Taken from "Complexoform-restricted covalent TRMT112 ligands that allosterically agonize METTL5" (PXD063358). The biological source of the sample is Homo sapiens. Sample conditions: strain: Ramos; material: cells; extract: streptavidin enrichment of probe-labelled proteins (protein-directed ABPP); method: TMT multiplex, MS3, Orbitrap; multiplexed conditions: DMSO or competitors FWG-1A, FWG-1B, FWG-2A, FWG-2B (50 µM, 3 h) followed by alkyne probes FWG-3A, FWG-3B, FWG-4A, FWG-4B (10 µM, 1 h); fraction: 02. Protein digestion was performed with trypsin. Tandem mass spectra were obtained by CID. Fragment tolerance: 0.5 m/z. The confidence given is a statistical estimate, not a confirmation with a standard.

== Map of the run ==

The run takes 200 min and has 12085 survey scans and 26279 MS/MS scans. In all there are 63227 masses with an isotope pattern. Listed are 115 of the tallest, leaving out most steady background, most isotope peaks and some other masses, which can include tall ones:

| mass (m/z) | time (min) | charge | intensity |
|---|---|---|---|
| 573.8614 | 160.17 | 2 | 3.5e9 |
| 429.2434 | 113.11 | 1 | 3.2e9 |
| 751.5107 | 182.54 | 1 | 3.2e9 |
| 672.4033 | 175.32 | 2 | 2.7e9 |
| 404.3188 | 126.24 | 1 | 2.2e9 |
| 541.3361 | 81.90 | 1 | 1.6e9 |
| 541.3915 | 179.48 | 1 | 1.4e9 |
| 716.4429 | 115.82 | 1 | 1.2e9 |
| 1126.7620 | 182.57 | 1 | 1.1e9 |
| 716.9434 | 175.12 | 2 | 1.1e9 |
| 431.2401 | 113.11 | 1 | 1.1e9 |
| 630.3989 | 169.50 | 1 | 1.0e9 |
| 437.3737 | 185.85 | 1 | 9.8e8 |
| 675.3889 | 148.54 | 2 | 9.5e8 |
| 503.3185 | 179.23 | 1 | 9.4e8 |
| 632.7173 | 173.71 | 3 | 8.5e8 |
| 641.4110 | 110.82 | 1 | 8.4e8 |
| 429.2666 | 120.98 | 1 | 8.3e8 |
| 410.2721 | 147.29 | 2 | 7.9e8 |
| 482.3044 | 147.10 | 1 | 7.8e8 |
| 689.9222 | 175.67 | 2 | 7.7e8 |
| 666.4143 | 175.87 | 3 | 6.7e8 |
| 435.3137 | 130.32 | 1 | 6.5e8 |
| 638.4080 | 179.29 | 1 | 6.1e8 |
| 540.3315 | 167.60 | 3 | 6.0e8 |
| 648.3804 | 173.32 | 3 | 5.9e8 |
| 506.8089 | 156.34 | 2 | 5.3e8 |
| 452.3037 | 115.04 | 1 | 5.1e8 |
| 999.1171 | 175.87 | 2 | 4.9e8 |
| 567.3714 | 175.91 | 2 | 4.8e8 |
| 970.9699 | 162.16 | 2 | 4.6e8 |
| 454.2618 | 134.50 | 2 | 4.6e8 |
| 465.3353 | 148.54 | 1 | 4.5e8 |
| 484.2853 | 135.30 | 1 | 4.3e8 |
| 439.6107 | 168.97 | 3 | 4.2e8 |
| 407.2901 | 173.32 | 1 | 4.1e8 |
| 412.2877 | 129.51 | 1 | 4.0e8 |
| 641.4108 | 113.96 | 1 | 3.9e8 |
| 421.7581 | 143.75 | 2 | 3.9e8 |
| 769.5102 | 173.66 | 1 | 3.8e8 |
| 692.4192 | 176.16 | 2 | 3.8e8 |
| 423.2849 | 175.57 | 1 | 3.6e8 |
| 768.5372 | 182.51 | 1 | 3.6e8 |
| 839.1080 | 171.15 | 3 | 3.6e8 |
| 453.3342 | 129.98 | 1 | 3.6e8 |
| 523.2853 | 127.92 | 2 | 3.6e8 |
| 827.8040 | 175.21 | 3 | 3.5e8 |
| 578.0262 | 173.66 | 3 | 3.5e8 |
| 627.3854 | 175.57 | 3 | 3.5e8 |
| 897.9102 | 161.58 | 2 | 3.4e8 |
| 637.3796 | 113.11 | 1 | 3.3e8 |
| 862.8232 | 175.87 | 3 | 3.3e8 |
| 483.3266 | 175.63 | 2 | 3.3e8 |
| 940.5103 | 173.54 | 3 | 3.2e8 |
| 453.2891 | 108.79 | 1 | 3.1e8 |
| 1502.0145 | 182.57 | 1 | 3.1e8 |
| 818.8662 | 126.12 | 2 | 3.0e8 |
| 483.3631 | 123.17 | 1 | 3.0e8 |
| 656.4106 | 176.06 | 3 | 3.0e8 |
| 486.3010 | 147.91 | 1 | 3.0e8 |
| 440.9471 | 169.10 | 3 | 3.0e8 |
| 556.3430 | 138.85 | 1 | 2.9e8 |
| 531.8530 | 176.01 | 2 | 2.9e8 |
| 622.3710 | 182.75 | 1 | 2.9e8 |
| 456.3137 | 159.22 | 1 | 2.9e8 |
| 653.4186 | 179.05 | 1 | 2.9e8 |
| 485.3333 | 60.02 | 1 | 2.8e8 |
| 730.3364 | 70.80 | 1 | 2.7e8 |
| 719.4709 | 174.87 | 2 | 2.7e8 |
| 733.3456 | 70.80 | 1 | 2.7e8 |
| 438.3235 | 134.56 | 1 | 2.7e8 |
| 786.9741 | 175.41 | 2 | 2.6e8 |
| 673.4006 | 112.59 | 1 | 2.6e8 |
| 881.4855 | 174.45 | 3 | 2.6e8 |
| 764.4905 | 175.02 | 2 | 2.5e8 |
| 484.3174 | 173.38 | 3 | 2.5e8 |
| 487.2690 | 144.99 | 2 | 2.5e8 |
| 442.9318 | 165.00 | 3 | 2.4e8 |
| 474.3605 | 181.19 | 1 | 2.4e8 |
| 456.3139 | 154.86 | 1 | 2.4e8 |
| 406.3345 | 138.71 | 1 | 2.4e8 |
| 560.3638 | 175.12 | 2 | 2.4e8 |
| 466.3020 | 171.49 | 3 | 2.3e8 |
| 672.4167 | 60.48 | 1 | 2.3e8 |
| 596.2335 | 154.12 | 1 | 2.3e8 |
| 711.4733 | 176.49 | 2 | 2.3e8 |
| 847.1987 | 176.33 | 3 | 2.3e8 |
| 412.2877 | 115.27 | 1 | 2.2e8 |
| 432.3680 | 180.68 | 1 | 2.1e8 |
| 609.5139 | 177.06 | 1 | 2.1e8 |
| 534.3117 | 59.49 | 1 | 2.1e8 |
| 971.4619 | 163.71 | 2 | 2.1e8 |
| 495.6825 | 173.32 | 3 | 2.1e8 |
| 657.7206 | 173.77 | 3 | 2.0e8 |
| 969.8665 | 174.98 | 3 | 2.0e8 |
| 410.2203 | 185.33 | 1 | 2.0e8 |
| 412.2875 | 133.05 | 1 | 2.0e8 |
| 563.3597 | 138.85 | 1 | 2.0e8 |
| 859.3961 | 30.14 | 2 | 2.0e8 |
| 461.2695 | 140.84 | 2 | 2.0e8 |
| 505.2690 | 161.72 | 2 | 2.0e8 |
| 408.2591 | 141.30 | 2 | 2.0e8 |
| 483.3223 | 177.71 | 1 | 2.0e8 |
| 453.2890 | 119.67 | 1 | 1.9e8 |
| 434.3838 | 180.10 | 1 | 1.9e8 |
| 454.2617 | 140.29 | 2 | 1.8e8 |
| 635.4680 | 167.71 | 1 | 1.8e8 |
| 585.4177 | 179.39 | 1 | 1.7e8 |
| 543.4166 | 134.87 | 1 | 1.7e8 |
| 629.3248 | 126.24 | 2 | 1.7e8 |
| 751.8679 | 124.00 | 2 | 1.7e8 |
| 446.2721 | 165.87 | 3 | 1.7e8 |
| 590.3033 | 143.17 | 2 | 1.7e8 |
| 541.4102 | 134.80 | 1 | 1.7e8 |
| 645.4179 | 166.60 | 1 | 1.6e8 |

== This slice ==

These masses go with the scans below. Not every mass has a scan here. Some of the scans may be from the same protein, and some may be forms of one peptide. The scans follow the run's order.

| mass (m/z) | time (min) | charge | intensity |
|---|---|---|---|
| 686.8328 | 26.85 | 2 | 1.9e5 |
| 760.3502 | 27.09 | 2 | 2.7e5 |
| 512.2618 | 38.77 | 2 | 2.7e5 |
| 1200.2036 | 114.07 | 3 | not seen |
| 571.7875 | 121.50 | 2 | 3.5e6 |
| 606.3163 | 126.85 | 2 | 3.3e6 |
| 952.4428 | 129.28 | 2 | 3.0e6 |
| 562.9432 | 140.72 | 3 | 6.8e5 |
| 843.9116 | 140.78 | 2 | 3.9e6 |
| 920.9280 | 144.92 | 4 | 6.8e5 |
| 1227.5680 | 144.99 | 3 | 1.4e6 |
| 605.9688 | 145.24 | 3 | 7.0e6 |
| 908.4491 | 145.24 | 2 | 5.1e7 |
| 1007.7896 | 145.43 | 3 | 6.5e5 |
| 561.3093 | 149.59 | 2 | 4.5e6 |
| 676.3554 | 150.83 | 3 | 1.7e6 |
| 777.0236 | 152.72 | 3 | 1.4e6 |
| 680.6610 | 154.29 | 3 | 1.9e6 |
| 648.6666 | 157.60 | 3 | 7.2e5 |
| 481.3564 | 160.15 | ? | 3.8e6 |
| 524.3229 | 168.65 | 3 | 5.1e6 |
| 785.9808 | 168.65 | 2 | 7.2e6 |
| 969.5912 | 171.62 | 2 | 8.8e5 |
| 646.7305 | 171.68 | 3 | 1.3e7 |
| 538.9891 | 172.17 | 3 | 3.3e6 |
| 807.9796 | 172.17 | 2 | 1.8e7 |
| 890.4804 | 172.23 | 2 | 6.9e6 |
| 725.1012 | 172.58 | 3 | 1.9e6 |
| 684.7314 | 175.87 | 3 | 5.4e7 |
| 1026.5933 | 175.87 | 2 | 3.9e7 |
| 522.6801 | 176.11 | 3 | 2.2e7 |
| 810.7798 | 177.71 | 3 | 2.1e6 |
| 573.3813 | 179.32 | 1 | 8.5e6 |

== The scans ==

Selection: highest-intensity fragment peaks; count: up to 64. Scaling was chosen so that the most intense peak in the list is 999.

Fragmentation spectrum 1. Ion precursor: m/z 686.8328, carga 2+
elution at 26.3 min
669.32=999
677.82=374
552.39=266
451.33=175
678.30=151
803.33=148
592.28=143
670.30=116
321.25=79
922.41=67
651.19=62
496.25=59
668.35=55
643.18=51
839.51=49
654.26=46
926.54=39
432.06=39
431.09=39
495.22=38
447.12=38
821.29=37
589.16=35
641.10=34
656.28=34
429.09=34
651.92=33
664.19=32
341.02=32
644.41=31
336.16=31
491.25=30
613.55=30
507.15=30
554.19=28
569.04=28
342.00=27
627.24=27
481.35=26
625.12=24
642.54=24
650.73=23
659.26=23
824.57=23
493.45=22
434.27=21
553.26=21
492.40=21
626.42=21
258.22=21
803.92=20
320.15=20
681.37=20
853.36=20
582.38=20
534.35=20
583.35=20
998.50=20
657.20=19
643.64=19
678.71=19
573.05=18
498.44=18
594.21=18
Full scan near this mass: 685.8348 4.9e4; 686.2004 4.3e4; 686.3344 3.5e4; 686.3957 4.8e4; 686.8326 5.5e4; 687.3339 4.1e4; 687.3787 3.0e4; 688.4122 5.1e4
Ions assigned: [(677.82, "prec-H2O 2+"), (552.39, "y2"), (451.33, "y1"), (803.33, "b7-H2O"), (592.28, "y8 2+"), (922.41, "b8"), (839.51, "y5"), (926.54, "y6"), (447.12, "b3"), (821.29, "b7"), (429.09, "b3-H2O"), (434.27, "y1-NH3"), (553.26, "y2 M+1"), (681.37, "y3")]
Proposed sequence: [Acetyl]-M[Oxidation]QESGTETK[TMTpro], very strong, 99%

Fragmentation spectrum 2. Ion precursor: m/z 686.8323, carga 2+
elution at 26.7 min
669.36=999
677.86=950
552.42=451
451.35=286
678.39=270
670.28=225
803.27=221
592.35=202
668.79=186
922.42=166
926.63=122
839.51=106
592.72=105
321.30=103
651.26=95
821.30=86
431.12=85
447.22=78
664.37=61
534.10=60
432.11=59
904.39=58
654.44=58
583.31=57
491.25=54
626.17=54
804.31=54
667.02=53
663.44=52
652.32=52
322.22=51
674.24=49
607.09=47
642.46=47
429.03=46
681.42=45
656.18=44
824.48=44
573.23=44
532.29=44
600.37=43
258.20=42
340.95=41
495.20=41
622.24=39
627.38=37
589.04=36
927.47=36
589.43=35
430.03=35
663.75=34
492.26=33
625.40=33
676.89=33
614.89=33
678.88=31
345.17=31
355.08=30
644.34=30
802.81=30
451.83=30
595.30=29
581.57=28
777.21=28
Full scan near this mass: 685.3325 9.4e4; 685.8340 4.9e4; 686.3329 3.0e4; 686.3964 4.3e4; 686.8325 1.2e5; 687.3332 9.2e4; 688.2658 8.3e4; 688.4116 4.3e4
The same precursor as scan 1 and at about the same time. Recurring here: scan 1's b7, b8, y1, y2, y3, y5, y6 and y8 2+.
Ions assigned: [(677.86, "prec-H2O 2+"), (552.42, "y2"), (451.35, "y1"), (803.27, "b7-H2O"), (592.35, "y8 2+"), (922.42, "b8"), (926.63, "y6"), (839.51, "y5"), (821.30, "b7"), (447.22, "b3"), (904.39, "b8-H2O"), (663.44, "y3-H2O"), (674.24, "b6-H2O"), (681.42, "y3"), (573.23, "b5-H2O"), (927.47, "y6 M+1")]
Proposed sequence: [Acetyl]-M[Oxidation]QESGTETK[TMTpro], very strong, 99%

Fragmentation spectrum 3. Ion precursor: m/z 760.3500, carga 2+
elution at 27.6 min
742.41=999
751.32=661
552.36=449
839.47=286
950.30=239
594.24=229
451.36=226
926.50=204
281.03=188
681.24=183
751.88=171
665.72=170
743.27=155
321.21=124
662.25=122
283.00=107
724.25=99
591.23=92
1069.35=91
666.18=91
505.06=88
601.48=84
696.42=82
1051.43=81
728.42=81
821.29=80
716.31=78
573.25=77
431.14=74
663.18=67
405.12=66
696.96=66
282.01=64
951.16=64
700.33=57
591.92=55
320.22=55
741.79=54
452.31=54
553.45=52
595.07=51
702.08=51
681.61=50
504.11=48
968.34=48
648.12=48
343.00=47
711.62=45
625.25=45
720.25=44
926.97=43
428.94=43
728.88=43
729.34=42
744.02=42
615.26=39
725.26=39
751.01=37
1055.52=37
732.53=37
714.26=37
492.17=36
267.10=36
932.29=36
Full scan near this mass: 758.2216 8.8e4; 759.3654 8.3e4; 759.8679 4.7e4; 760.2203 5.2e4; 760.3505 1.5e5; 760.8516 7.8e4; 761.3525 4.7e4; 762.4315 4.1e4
Against scan 1, this peptide measures about 147.03 Da heavier. Recurring here: that scan's y1, y2, y5 and y6. Shifted by that mass, divided by the ion's charge: that scan's b3 to 594.24 (b4 here), b7 to 968.34 (b8 here), b8 to 1069.35 (b9 here), y8 2+ to 665.72 (y9 2+ here).
Ions assigned: [(751.32, "prec-H2O 2+"), (552.36, "y2"), (839.47, "y5"), (950.30, "b8-H2O"), (594.24, "b4"), (451.36, "y1"), (926.50, "y6"), (681.24, "b5"), (665.72, "y9 2+"), (1069.35, "b9"), (1051.43, "b9-H2O"), (821.29, "b7-H2O"), (951.16, "b8-H2O M+1"), (452.31, "y1 M+1"), (553.45, "y2 M+1"), (595.07, "b4 M+1"), (968.34, "b8"), (720.25, "b6-H2O"), (1055.52, "y7")]
Proposed sequence: [Acetyl]-M[Oxidation]M[Oxidation]QESGTETK[TMTpro], very strong, 99%

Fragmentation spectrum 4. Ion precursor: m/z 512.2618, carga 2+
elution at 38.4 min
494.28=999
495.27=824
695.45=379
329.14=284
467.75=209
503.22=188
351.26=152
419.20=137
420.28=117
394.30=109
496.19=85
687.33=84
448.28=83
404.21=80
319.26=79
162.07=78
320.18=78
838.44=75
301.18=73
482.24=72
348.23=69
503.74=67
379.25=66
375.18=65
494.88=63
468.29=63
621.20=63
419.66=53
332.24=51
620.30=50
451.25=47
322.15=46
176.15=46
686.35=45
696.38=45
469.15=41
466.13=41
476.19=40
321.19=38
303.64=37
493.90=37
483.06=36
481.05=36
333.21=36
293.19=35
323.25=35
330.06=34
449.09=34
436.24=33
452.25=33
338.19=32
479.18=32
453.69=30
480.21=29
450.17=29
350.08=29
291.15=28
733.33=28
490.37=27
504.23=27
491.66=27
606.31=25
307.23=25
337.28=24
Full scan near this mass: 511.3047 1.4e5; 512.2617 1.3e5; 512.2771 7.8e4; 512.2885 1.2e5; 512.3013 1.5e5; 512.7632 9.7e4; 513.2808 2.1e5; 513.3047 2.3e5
Ions assigned: nothing assigned
Proposed sequence: no peptide assigned

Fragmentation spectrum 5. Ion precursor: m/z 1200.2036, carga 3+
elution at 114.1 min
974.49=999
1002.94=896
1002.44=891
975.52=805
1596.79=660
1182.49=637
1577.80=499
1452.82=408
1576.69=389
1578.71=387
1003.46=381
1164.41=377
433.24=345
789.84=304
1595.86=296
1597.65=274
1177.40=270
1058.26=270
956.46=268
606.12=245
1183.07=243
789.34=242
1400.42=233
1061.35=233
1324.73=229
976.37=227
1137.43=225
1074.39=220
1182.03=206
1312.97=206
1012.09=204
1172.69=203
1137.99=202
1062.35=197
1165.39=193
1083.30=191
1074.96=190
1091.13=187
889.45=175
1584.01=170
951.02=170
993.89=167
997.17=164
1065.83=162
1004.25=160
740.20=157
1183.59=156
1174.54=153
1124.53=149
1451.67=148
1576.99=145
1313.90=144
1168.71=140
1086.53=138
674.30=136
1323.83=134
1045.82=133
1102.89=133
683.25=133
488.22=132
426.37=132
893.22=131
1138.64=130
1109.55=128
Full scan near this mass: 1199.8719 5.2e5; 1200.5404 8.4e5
Ions assigned: [(974.49, "y10 or b7"), (1577.80, "b14-H2O"), (1452.82, "b27 2+"), (1576.69, "y16"), (1578.71, "b14-H2O M+1"), (433.24, "b1"), (1595.86, "b14"), (956.46, "b7-H2O or y10-H2O"), (606.12, "y6"), (1061.35, "y11"), (1137.43, "b8"), (1074.39, "y22 2+"), (1312.97, "y27 2+ or b24 2+"), (1137.99, "y24 2+"), (1062.35, "y11 M+1"), (1451.67, "b12"), (674.30, "b4"), (1045.82, "y21 2+"), (1109.55, "y23 2+ or a8")]
Proposed sequence: [TMTpro]-QPGSTAQYDAGAGSPEAEPTDSDSPPSSSADASR selected as M+1, very weak, 25% or [TMTpro]-QPGSTAQ[Deamidated]YDAGAGSPEAEPTDSDSPPSSSADASR, very weak, 20% or [TMTpro]-Q[Deamidated]PGSTAQYDAGAGSPEAEPTDSDSPPSSSADASR, very weak, 10%

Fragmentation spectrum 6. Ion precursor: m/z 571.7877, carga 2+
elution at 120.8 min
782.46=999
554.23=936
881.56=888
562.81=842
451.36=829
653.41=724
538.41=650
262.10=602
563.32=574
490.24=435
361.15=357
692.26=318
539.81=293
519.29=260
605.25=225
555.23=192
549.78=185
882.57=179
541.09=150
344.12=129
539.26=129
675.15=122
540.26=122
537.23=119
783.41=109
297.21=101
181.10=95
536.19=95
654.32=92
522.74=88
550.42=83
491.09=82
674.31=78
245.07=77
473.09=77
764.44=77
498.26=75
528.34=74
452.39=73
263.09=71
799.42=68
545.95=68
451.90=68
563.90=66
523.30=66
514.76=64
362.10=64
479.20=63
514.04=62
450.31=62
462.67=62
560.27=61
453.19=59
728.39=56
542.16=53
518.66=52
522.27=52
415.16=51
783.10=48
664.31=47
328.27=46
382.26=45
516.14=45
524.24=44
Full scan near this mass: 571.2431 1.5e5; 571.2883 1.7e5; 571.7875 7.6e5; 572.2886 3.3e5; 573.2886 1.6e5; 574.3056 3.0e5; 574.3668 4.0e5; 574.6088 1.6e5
Ions assigned: [(782.46, "y4"), (881.56, "y5"), (562.81, "prec-H2O 2+"), (451.36, "y1"), (653.41, "y3"), (538.41, "y2"), (262.10, "b2"), (490.24, "b4"), (361.15, "b3"), (692.26, "b6"), (605.25, "b5"), (882.57, "y5 M+1"), (344.12, "b3-NH3"), (539.26, "y2 M+1"), (654.32, "y3 M+1"), (491.09, "b4 M+1"), (674.31, "b6-H2O"), (245.07, "b2-NH3"), (764.44, "y4-H2O"), (514.76, "y6 2+"), (362.10, "b3 M+1"), (664.31, "a6")]
Proposed sequence: NM[Oxidation]VEDSK[TMTpro], very strong, 99%

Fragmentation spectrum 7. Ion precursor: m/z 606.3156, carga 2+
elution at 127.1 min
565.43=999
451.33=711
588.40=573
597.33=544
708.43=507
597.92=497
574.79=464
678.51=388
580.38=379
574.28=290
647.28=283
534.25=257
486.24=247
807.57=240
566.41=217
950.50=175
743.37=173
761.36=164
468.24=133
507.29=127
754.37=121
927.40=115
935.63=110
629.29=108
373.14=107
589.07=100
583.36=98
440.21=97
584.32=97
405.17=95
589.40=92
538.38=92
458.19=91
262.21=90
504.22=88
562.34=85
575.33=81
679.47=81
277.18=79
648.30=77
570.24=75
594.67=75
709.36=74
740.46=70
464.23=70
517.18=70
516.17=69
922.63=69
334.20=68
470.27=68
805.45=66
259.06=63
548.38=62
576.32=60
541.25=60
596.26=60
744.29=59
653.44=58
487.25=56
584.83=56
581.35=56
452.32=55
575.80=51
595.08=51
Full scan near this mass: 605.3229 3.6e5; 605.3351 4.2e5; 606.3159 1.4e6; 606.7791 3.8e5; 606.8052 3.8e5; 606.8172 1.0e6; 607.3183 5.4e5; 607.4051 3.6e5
Ions assigned: [(565.43, "y2"), (451.33, "y1"), (597.33, "prec-H2O 2+"), (678.51, "y3"), (647.28, "b6"), (534.25, "b5"), (807.57, "y4"), (566.41, "y2 M+1"), (743.37, "b7-H2O"), (761.36, "b7"), (468.24, "y6 2+"), (935.63, "y6"), (629.29, "b6-H2O"), (405.17, "b4"), (679.47, "y3 M+1"), (277.18, "b2"), (648.30, "b6 M+1"), (516.17, "b5-H2O"), (334.20, "b3"), (259.06, "b2-H2O"), (548.38, "y2-NH3"), (452.32, "y1 M+1")]
Proposed sequence: M[Oxidation]EGAEINK[TMTpro], very strong, 99%

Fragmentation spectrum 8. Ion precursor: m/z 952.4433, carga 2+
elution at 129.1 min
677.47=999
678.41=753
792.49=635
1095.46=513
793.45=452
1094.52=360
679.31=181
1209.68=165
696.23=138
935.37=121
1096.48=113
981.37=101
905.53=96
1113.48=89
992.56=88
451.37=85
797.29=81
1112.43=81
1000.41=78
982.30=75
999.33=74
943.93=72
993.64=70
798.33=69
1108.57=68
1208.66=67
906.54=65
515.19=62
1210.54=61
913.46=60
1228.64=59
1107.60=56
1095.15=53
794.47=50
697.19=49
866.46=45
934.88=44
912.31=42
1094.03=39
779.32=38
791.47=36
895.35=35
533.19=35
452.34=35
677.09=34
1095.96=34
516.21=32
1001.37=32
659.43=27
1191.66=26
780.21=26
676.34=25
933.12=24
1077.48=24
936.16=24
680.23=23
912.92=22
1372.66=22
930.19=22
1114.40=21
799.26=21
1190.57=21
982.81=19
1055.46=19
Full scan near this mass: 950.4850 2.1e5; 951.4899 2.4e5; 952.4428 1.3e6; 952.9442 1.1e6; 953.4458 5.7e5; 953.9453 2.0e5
Ions assigned: [(677.47, "y3"), (792.49, "y4"), (1094.52, "b9-H2O"), (696.23, "b5"), (981.37, "b8-H2O"), (905.53, "y5"), (992.56, "y6"), (451.37, "y1"), (797.29, "b6"), (1112.43, "b9"), (982.30, "b8-H2O M+1"), (999.33, "b8"), (993.64, "y6 M+1"), (1208.66, "y8"), (906.54, "y5 M+1"), (515.19, "b4-H2O"), (1107.60, "y7"), (697.19, "b5 M+1"), (912.31, "b7"), (779.32, "b6-H2O"), (533.19, "b4"), (452.34, "y1 M+1"), (659.43, "y3-H2O"), (1191.66, "y8-NH3"), (1190.57, "y8-H2O")]
Proposed sequence: [Acetyl]-MEETYTDSLDPEK[TMTpro], very strong, 99%

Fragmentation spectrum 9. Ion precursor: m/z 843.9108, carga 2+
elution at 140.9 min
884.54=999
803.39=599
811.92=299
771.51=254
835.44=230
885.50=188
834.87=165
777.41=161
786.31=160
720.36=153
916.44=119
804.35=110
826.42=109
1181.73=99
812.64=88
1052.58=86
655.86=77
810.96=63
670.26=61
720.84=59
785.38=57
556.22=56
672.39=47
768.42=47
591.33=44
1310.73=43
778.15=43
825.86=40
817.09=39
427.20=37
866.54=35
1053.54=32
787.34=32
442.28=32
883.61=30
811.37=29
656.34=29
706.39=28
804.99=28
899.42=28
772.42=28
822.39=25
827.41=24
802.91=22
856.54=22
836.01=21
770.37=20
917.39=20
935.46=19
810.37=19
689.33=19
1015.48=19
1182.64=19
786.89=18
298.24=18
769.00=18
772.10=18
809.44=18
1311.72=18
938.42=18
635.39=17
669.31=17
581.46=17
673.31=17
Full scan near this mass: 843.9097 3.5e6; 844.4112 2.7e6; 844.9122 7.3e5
Ions assigned: [(884.54, "b5"), (803.39, "y7"), (771.51, "b4"), (885.50, "b5 M+1"), (834.87, "prec-H2O 2+"), (777.41, "b11 2+"), (786.31, "y7-NH3"), (720.36, "b10 2+"), (916.44, "y8"), (804.35, "y7 M+1"), (1181.73, "b8"), (1052.58, "b7"), (785.38, "y7-H2O"), (672.39, "b3"), (1310.73, "b9"), (866.54, "b5-H2O"), (1053.54, "b7 M+1"), (442.28, "b1"), (706.39, "y6"), (899.42, "y8-NH3"), (856.54, "a5"), (917.39, "y8 M+1"), (1182.64, "b8 M+1"), (1311.72, "b9 M+1"), (673.31, "b3 M+1")]
Proposed sequence: [TMTpro]-HTEVLPAEEEND, very strong, 99%

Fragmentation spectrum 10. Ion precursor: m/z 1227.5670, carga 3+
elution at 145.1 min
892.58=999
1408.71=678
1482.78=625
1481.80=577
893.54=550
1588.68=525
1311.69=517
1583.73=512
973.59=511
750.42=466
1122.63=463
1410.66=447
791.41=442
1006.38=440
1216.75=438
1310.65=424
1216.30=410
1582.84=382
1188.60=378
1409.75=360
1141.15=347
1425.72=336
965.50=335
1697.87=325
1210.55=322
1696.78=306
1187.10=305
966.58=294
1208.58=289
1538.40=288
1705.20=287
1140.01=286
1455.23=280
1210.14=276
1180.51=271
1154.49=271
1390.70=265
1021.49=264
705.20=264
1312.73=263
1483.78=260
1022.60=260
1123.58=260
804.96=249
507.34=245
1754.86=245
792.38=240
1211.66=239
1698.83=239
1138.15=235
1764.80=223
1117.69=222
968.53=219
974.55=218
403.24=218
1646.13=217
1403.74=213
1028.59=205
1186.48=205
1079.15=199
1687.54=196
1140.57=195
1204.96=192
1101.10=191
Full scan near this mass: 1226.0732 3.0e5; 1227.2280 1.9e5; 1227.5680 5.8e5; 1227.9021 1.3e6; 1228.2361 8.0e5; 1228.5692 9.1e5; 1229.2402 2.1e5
Ions assigned: [(892.58, "y8"), (1408.71, "b10"), (1482.78, "y14 M+1"), (1481.80, "y14"), (893.54, "y8 M+1"), (1122.63, "y10"), (791.41, "y7"), (1310.65, "y12"), (1582.84, "y15 or b12"), (1409.75, "b10 M+1"), (965.50, "b6"), (1696.78, "y16 or b13"), (1208.58, "b8"), (1390.70, "b10-H2O"), (1021.49, "y9"), (705.20, "b10 2+"), (1123.58, "y10 M+1"), (792.38, "y7 M+1"), (403.24, "y3"), (1186.48, "y23 2+ or b20 2+")]
Proposed sequence: SDNESK[TMTpro]NETVSSNSSNNTGNSTTETSSTLEVR, strong, 90%

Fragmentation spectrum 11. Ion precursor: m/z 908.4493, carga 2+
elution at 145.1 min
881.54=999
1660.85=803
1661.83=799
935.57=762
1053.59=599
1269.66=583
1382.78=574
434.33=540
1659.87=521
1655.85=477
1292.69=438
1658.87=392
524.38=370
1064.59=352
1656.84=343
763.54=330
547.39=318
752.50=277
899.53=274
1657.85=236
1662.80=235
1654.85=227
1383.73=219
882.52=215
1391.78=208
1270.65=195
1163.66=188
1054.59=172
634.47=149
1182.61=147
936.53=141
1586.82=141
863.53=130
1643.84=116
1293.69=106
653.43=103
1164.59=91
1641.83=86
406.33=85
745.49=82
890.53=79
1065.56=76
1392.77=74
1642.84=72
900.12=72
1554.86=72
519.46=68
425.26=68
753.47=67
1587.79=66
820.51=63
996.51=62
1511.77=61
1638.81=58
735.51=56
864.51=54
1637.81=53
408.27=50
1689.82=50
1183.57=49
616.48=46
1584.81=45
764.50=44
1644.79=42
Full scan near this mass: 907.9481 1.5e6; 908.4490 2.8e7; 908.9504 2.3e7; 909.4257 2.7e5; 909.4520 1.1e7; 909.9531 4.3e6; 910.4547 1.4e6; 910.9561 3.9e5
Ions assigned: [(881.54, "y7"), (935.57, "b6"), (1053.59, "y9"), (1269.66, "y11"), (1382.78, "y12"), (434.33, "b1"), (1292.69, "b9"), (524.38, "y4"), (1064.59, "b7"), (763.54, "b4"), (547.39, "b2"), (752.50, "y6"), (899.53, "prec-H2O 2+"), (1383.73, "y12 M+1"), (882.52, "y7 M+1"), (1391.78, "b10"), (1270.65, "y11 M+1"), (1163.66, "b8"), (1054.59, "y9 M+1"), (634.47, "b3"), (1182.61, "y10"), (936.53, "b6 M+1"), (863.53, "y7-H2O"), (1293.69, "b9 M+1"), (653.43, "y5"), (1641.83, "b12"), (406.33, "a1"), (745.49, "b4-H2O"), (1065.56, "b7 M+1"), (1392.77, "b10 M+1"), (1642.84, "b12 M+1"), (1554.86, "b11"), (519.46, "a2"), (425.26, "y3"), (753.47, "y6 M+1"), (820.51, "b5"), (996.51, "y8"), (408.27, "y3-NH3"), (1183.57, "y10 M+1"), (616.48, "b3-H2O"), (764.50, "b4 M+1")]
Proposed sequence: [TMTpro]-EISEGDEVEVYSR, very strong, 99%

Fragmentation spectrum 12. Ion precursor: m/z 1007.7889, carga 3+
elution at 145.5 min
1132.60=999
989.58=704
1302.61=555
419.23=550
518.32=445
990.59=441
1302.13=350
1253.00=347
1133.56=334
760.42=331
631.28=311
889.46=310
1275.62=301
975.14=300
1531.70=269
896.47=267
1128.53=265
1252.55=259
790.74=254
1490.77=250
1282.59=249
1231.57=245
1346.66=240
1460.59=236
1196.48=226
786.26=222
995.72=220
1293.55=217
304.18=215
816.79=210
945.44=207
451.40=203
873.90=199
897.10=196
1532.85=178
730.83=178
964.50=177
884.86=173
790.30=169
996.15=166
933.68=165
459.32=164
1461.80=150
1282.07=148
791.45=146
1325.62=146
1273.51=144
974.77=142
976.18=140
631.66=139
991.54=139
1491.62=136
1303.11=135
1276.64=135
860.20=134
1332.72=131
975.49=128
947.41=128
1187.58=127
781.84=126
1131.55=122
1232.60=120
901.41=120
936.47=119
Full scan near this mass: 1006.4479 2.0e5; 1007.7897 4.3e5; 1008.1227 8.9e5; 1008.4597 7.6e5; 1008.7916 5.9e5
Ions assigned: [(1132.60, "y9"), (419.23, "y3"), (518.32, "y4"), (1302.13, "b26 2+"), (1253.00, "b25 2+"), (1133.56, "y9 M+1"), (760.42, "y6"), (631.28, "y5"), (889.46, "y7"), (1275.62, "b12"), (1531.70, "b16"), (1128.53, "b11"), (1490.77, "y13"), (1231.57, "y10"), (1346.66, "y11"), (1460.59, "y28 2+ or b15"), (304.18, "y2"), (816.79, "y15 2+"), (945.44, "b20 2+"), (873.90, "y17 2+"), (1532.85, "b16 M+1"), (730.83, "b15 2+"), (996.15, "y19-H2O 2+"), (459.32, "b5"), (1282.07, "y24 2+"), (1325.62, "y25 2+"), (1491.62, "y13 M+1"), (1276.64, "b12 M+1"), (1332.72, "b13"), (947.41, "y18 2+"), (781.84, "y14 2+"), (1131.55, "b23 2+"), (1232.60, "y10 M+1"), (936.47, "b20-H2O 2+")]
Proposed sequence: TAQASPNTELDFGGAAGSDVDQEEIVDER, very strong, 99%

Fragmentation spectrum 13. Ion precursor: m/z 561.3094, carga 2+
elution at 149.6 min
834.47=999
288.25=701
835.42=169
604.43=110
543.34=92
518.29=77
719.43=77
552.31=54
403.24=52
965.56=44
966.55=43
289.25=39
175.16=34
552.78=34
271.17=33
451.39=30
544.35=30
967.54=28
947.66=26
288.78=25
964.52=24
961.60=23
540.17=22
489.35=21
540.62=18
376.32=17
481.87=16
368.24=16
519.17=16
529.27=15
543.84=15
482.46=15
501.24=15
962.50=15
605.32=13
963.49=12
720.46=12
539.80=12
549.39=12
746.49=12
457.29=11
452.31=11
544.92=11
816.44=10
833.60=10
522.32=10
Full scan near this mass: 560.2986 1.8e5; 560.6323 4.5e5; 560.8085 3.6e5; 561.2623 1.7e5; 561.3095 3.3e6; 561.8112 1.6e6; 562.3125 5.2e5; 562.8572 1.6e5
Ions assigned: [(834.47, "b5"), (288.25, "y2"), (835.42, "b5 M+1"), (604.43, "b3"), (518.29, "y4"), (719.43, "b4"), (552.31, "prec-H2O 2+"), (403.24, "y3"), (175.16, "y1"), (271.17, "y2-NH3"), (947.66, "b6"), (489.35, "b2"), (519.17, "y4 M+1"), (605.32, "b3 M+1"), (720.46, "b4 M+1")]
Proposed sequence: [TMTpro]-ALDDDIR, very strong, 99%

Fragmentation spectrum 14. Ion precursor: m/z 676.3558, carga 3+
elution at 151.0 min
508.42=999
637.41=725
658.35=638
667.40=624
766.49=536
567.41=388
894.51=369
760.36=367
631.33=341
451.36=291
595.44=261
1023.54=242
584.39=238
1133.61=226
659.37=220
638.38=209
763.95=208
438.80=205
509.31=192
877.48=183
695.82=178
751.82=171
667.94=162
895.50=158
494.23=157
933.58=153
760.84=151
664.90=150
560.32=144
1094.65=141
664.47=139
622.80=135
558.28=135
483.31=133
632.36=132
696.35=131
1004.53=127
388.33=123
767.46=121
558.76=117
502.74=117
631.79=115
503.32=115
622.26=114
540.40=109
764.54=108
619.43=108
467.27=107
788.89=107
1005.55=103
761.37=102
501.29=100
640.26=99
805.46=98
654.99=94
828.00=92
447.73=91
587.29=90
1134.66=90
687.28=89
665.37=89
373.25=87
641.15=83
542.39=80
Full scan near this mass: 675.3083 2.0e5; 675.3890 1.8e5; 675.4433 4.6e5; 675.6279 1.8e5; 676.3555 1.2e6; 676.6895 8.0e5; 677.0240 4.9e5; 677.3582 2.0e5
Ions assigned: [(508.42, "y2"), (637.41, "y3"), (766.49, "y4"), (567.41, "b7 2+"), (894.51, "y5"), (760.36, "b10 2+"), (631.33, "b8 2+"), (451.36, "y1"), (1023.54, "y6"), (1133.61, "b7"), (638.38, "y3 M+1"), (763.95, "y8 2+"), (509.31, "y2 M+1"), (877.48, "y5-NH3"), (695.82, "b9 2+"), (895.50, "y5 M+1"), (933.58, "b5"), (1094.65, "y7"), (1004.53, "b6"), (767.46, "y4 M+1"), (502.74, "b6 2+"), (619.43, "y3-H2O"), (467.27, "b5 2+"), (788.89, "b11 2+"), (1005.55, "b6 M+1"), (501.29, "b4"), (828.00, "y9 2+"), (1134.66, "b7 M+1"), (373.25, "b3")]
Proposed sequence: NEEQK[TMTpro]AEQEEGK[TMTpro], very strong, 99%

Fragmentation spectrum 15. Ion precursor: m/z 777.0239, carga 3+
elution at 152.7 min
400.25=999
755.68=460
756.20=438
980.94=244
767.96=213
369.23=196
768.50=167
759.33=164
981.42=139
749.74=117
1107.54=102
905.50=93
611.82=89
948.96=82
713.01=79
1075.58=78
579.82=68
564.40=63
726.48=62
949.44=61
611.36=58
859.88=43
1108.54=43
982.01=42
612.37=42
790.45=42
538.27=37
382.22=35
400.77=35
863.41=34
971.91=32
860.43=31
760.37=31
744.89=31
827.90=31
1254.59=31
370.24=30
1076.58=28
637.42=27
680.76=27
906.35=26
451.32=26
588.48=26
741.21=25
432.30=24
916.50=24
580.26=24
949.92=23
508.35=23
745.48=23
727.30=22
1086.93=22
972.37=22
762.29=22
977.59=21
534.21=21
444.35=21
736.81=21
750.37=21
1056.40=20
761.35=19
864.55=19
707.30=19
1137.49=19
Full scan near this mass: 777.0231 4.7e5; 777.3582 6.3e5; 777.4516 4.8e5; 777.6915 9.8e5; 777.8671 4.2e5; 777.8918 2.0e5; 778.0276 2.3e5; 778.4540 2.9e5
Ions assigned: [(980.94, "b15 2+"), (369.23, "y3"), (1107.54, "b8"), (905.50, "b6"), (611.82, "y10 2+"), (713.01, "y12 2+"), (1075.58, "y9"), (564.40, "b3"), (726.48, "y6"), (611.36, "y5"), (859.88, "b13 2+"), (1108.54, "b8 M+1"), (790.45, "b5"), (538.27, "y9 2+"), (863.41, "y7"), (1254.59, "b9"), (370.24, "y3 M+1"), (1076.58, "y9 M+1"), (906.35, "b6 M+1"), (432.30, "y7 2+"), (916.50, "b14 2+"), (727.30, "y6 M+1"), (864.55, "y7 M+1")]
Proposed sequence: [TMTpro]-TASPEDSDM[Oxidation]PDHDLEPPR, very strong, 99%

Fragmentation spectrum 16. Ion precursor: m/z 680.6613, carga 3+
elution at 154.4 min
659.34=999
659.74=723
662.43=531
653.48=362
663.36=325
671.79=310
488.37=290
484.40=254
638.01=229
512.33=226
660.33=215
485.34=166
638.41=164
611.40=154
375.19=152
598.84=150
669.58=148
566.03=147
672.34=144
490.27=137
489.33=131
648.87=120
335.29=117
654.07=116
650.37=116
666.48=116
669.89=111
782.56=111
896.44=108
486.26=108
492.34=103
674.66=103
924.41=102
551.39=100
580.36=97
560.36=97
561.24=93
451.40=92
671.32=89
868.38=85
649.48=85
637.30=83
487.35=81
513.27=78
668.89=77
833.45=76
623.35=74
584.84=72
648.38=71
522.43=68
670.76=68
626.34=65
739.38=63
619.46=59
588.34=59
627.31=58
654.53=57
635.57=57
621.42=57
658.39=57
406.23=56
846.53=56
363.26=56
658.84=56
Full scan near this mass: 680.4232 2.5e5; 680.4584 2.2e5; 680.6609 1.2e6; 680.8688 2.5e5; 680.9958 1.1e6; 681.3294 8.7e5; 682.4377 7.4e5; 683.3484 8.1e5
Ions assigned: [(512.33, "y4"), (638.41, "b3"), (611.40, "y5"), (375.19, "y3"), (896.44, "b5"), (551.39, "b2"), (637.30, "y10 2+"), (513.27, "y4 M+1"), (833.45, "b11 2+")]
Proposed sequence: [TMTpro]-M[Oxidation]VSEEM[Oxidation]EEQVHSIR, strong, 90%

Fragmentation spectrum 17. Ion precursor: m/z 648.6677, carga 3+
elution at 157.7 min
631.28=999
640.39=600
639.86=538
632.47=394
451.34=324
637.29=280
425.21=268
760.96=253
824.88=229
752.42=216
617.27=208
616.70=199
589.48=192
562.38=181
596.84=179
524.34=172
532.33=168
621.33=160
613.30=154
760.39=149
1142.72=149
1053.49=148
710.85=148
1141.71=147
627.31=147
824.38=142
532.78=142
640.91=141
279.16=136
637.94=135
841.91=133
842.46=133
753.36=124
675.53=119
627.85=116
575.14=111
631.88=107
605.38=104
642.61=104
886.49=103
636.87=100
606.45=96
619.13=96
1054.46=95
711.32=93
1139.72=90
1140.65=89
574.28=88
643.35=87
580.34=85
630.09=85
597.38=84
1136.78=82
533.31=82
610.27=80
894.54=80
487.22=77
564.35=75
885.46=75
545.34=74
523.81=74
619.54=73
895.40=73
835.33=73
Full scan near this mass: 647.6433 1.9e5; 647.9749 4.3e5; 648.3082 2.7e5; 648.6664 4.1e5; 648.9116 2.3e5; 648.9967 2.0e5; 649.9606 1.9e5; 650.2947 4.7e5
Relative to scan 11, the neutral mass is about 128.10 Da heavier. The peaks in common include that scan's y3, y4, y6 and y9. Shifted by that mass: that scan's b1 to 562.38 (b2 here), b2 to 675.53 (b3 here).
Ions assigned: [(425.21, "y3"), (752.42, "y6"), (562.38, "b2"), (596.84, "b8 2+"), (524.34, "y4"), (532.33, "b7 2+"), (760.39, "b11 2+"), (1053.49, "y9"), (710.85, "b10 2+"), (841.91, "b12 2+"), (753.36, "y6 M+1"), (675.53, "b3"), (1054.46, "y9 M+1"), (885.46, "b13 2+"), (545.34, "b2-NH3")]
Proposed sequence: K[TMTpro]EISEGDEVEVYSR, strong, 85% or [TMTpro]-KEISEGDEVEVYSR, very weak, 5%
The doubt is over which residue is modified.

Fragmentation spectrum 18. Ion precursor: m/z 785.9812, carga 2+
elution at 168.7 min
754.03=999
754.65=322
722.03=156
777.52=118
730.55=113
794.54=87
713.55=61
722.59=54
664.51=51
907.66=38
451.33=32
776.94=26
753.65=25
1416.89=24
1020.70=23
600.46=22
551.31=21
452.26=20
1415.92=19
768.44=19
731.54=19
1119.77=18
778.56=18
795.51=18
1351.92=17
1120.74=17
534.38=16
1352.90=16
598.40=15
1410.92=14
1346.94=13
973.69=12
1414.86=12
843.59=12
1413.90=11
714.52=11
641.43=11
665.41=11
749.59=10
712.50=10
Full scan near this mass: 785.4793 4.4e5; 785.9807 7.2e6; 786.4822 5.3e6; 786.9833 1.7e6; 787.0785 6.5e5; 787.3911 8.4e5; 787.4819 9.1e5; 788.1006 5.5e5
Ions assigned: [(794.54, "y4"), (664.51, "b3"), (907.66, "y5"), (451.33, "y1"), (776.94, "prec-H2O 2+"), (1020.70, "y6"), (551.31, "b2"), (795.51, "y4 M+1"), (598.40, "y2"), (973.69, "b6"), (665.41, "b3 M+1")]
Proposed sequence: [TMTpro]-M[Oxidation]VLLPVM[Oxidation]K[TMTpro], strong, 90%

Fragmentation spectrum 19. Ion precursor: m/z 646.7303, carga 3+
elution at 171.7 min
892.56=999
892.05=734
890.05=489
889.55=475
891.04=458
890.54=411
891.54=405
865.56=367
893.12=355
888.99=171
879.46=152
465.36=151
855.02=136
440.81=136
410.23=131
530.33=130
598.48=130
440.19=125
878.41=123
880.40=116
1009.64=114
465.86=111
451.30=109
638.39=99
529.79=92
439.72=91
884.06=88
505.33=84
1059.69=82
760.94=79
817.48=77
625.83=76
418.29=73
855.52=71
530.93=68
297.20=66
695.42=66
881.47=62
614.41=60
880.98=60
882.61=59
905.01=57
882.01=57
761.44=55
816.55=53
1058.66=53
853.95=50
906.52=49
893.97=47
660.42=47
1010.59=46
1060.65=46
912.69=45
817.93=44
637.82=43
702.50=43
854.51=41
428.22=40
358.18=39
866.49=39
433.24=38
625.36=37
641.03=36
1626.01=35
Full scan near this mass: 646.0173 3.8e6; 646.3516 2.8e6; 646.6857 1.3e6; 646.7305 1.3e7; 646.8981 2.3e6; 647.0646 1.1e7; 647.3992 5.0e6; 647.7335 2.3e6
Ions assigned: [(465.36, "b5 2+"), (1009.64, "y6"), (451.30, "y1"), (760.94, "y10 2+"), (418.29, "b1"), (855.52, "y4"), (614.41, "y2"), (660.42, "b3"), (1010.59, "y6 M+1"), (912.69, "y5"), (428.22, "y4 2+"), (433.24, "y1-H2O"), (641.03, "prec-H2O 3+")]
Proposed sequence: [TMTpro]-LNQIRPGLQYK[TMTpro], strong, 90%

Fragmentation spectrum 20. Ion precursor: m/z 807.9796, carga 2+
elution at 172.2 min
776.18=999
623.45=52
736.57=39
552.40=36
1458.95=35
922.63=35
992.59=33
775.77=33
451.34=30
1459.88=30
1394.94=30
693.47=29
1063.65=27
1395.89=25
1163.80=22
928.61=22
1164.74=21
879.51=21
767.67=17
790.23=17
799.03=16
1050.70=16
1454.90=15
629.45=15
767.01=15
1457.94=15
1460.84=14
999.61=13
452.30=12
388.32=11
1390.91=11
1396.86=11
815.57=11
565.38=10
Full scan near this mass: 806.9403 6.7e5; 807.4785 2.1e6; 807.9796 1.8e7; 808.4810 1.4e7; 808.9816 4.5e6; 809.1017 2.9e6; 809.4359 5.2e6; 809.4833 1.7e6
Ions assigned: [(623.45, "y3"), (736.57, "y4"), (552.40, "y2"), (922.63, "y5"), (992.59, "b5"), (451.34, "y1"), (693.47, "b3"), (1063.65, "b6"), (1163.80, "y7"), (1164.74, "b7"), (879.51, "b4"), (565.38, "b2")]
Proposed sequence: [TMTpro]-M[Oxidation]LQWLATK[TMTpro], very strong, 99%

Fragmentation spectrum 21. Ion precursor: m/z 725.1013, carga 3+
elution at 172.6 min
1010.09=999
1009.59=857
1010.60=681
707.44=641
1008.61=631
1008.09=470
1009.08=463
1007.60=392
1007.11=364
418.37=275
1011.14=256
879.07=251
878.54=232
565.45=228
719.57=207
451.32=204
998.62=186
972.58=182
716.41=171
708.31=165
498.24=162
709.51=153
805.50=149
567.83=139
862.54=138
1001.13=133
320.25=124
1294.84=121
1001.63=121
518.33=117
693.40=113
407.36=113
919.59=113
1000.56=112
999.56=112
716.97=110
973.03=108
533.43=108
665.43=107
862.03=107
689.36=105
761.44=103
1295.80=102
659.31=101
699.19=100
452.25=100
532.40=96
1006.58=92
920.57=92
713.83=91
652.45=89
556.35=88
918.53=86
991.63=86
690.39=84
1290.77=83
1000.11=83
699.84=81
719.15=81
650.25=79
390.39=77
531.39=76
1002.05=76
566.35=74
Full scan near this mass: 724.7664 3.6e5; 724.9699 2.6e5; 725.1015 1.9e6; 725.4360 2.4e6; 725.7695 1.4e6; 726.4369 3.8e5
Ions assigned: [(418.37, "b1"), (878.54, "y11 2+"), (565.45, "b2"), (451.32, "y1"), (862.03, "b11 2+"), (761.44, "y9 2+"), (652.45, "b3"), (991.63, "b7"), (1290.77, "b10"), (390.39, "a1"), (566.35, "b2 M+1")]
Proposed sequence: [TMTpro]-LFSGPNAANNK[TMTpro]K[TMTpro], strong, 90%

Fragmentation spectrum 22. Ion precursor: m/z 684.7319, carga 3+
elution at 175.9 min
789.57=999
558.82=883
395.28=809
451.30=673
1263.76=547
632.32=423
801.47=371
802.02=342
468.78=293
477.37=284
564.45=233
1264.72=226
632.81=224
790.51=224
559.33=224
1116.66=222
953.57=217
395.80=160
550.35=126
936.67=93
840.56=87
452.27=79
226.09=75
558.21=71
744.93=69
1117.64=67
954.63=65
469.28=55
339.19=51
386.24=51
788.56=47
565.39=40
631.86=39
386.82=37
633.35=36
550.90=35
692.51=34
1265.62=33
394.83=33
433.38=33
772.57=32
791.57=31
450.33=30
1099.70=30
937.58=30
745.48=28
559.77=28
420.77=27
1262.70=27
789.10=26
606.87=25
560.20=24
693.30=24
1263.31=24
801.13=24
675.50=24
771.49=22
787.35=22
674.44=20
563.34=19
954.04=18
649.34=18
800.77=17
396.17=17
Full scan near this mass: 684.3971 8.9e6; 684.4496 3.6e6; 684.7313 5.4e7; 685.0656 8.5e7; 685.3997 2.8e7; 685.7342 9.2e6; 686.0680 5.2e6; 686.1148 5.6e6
Ions assigned: [(789.57, "y4"), (558.82, "b6 2+"), (395.28, "y4 2+"), (451.30, "y1"), (1263.76, "b7"), (632.32, "b7 2+"), (801.47, "b10 2+"), (477.37, "b5 2+"), (564.45, "y2"), (1264.72, "b7 M+1"), (790.51, "y4 M+1"), (1116.66, "b6"), (953.57, "b5"), (550.35, "y6 2+"), (936.67, "y5"), (840.56, "b4"), (452.27, "y1 M+1"), (744.93, "b9 2+"), (1117.64, "b6 M+1"), (565.39, "y2 M+1"), (692.51, "y3"), (772.57, "y4-NH3"), (1099.70, "y6"), (937.58, "y5 M+1"), (606.87, "y7 2+")]
Proposed sequence: [TMTpro]-QPYFIYFPQIK[TMTpro], very strong, 99%

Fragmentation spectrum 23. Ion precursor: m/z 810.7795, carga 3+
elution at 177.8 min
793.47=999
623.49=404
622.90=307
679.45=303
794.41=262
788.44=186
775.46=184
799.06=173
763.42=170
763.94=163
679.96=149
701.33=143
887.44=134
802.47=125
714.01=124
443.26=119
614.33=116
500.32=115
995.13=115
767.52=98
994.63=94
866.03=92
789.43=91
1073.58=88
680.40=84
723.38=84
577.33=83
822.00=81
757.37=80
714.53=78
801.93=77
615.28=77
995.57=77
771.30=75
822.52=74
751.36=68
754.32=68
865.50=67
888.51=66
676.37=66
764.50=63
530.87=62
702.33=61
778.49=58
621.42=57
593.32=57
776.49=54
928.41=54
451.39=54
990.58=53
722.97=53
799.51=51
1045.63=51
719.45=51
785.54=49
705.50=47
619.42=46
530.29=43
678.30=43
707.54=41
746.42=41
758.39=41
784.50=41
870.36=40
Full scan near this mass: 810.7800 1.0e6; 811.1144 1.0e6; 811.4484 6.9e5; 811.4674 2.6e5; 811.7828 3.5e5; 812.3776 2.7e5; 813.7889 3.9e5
Ions assigned: [(622.90, "b10 2+"), (679.45, "b11 2+"), (788.44, "y8"), (701.33, "y7"), (887.44, "y9"), (714.01, "b12-H2O 2+"), (443.26, "y4"), (614.33, "y6"), (500.32, "y5"), (994.63, "b18 2+"), (789.43, "y8 M+1"), (1073.58, "y11"), (822.00, "b14 2+"), (865.50, "b15 2+"), (888.51, "y9 M+1"), (702.33, "y7 M+1"), (778.49, "y16 2+"), (722.97, "b12 2+")]
Proposed sequence: [TMTpro]-LSAVEAIANAISVVSSNGPGNR, strong, 90%

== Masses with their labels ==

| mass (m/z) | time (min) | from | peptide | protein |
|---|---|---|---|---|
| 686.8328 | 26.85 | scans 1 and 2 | [Acetyl]-M[Oxidation]QESGTETK[TMTpro] | FOXP1 |
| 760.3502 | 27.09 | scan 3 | [Acetyl]-M[Oxidation]M[Oxidation]QESGTETK[TMTpro] | FOXP1 |
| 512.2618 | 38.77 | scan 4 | unassigned | - |
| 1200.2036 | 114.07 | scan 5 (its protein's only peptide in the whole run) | [TMTpro]-QPGSTAQYDAGAGSPEAEPTDSDSPPSSSADASR selected as M+1 (only a guess) | GAK, if the peptide is right (rests on one peptide) |
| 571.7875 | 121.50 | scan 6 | NM[Oxidation]VEDSK[TMTpro] | SMC2 |
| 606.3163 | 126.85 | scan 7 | M[Oxidation]EGAEINK[TMTpro] | KIF2C |
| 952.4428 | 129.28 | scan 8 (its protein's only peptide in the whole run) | [Acetyl]-MEETYTDSLDPEK[TMTpro] | GTSF1 (rests on one peptide) |
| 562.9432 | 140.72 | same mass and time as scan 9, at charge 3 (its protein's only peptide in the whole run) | [TMTpro]-HTEVLPAEEEND | EDC4 (rests on one peptide) |
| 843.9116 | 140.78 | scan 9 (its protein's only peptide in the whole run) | [TMTpro]-HTEVLPAEEEND | EDC4 (rests on one peptide) |
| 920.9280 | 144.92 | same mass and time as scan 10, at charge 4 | SDNESK[TMTpro]NETVSSNSSNNTGNSTTETSSTLEVR | STRBP |
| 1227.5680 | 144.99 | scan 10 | SDNESK[TMTpro]NETVSSNSSNNTGNSTTETSSTLEVR | STRBP |
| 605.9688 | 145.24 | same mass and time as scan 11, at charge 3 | [TMTpro]-EISEGDEVEVYSR | FXR1 |
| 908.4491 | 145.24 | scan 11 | [TMTpro]-EISEGDEVEVYSR | FXR1 |
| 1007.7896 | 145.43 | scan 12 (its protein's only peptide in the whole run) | TAQASPNTELDFGGAAGSDVDQEEIVDER | RNF14 (rests on one peptide) |
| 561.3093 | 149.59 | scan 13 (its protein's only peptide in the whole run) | [TMTpro]-ALDDDIR | LIX1L (rests on one peptide) |
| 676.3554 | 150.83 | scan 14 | NEEQK[TMTpro]AEQEEGK[TMTpro] | PNN |
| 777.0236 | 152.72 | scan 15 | [TMTpro]-TASPEDSDM[Oxidation]PDHDLEPPR | UBR5 |
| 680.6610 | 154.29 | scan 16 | [TMTpro]-M[Oxidation]VSEEM[Oxidation]EEQVHSIR | KIF2C |
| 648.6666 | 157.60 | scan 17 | K[TMTpro]EISEGDEVEVYSR (site uncertain) | FXR1 |
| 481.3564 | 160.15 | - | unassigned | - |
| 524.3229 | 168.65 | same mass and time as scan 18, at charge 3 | [TMTpro]-M[Oxidation]VLLPVM[Oxidation]K[TMTpro] | STRBP |
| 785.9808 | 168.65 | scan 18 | [TMTpro]-M[Oxidation]VLLPVM[Oxidation]K[TMTpro] | STRBP |
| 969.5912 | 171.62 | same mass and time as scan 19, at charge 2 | [TMTpro]-LNQIRPGLQYK[TMTpro] | STRBP |
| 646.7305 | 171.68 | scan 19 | [TMTpro]-LNQIRPGLQYK[TMTpro] | STRBP |
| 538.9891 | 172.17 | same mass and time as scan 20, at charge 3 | [TMTpro]-M[Oxidation]LQWLATK[TMTpro] | HMCES |
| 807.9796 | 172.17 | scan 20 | [TMTpro]-M[Oxidation]LQWLATK[TMTpro] | HMCES |
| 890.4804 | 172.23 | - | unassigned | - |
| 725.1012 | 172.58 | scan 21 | [TMTpro]-LFSGPNAANNK[TMTpro]K[TMTpro] | STRBP |
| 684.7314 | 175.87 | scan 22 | [TMTpro]-QPYFIYFPQIK[TMTpro] | HMCES |
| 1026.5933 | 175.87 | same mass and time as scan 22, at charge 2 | [TMTpro]-QPYFIYFPQIK[TMTpro] | HMCES |
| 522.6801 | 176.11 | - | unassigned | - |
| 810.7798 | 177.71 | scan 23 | [TMTpro]-LSAVEAIANAISVVSSNGPGNR | UBR5 |
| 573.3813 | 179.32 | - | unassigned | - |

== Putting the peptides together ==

- Scans 1, 2 and 3: 2 peptides of Forkhead box protein P1 (FOXP1, Q9H334). These scans cover residues 1-10 of its 677 residues.
- Scans 7 and 16: 2 peptides of Kinesin-like protein KIF2C (KIF2C, Q99661). These scans cover residues 164-177 and 511-518 of its 725 residues.
- Scans 10, 18, 19 and 21: 4 peptides of Spermatid perinuclear RNA-binding protein (STRBP, Q96SI9). These scans cover residues 395-405, 470-501, 574-585 and 653-660 of its 672 residues.
- Scans 11 and 17: 2 peptides of RNA-binding protein FXR1 (FXR1, P51114). These scans cover residues 57-70 of its 621 residues.
- Scans 15 and 23: 2 peptides of E3 ubiquitin-protein ligase UBR5 (UBR5, O95071). These scans cover residues 956-977 and 1306-1323 of its 2799 residues.
- Scans 20 and 22: 2 peptides of Abasic site processing protein HMCES (HMCES, Q96FZ2). These scans cover residues 138-148 and 287-294 of its 354 residues.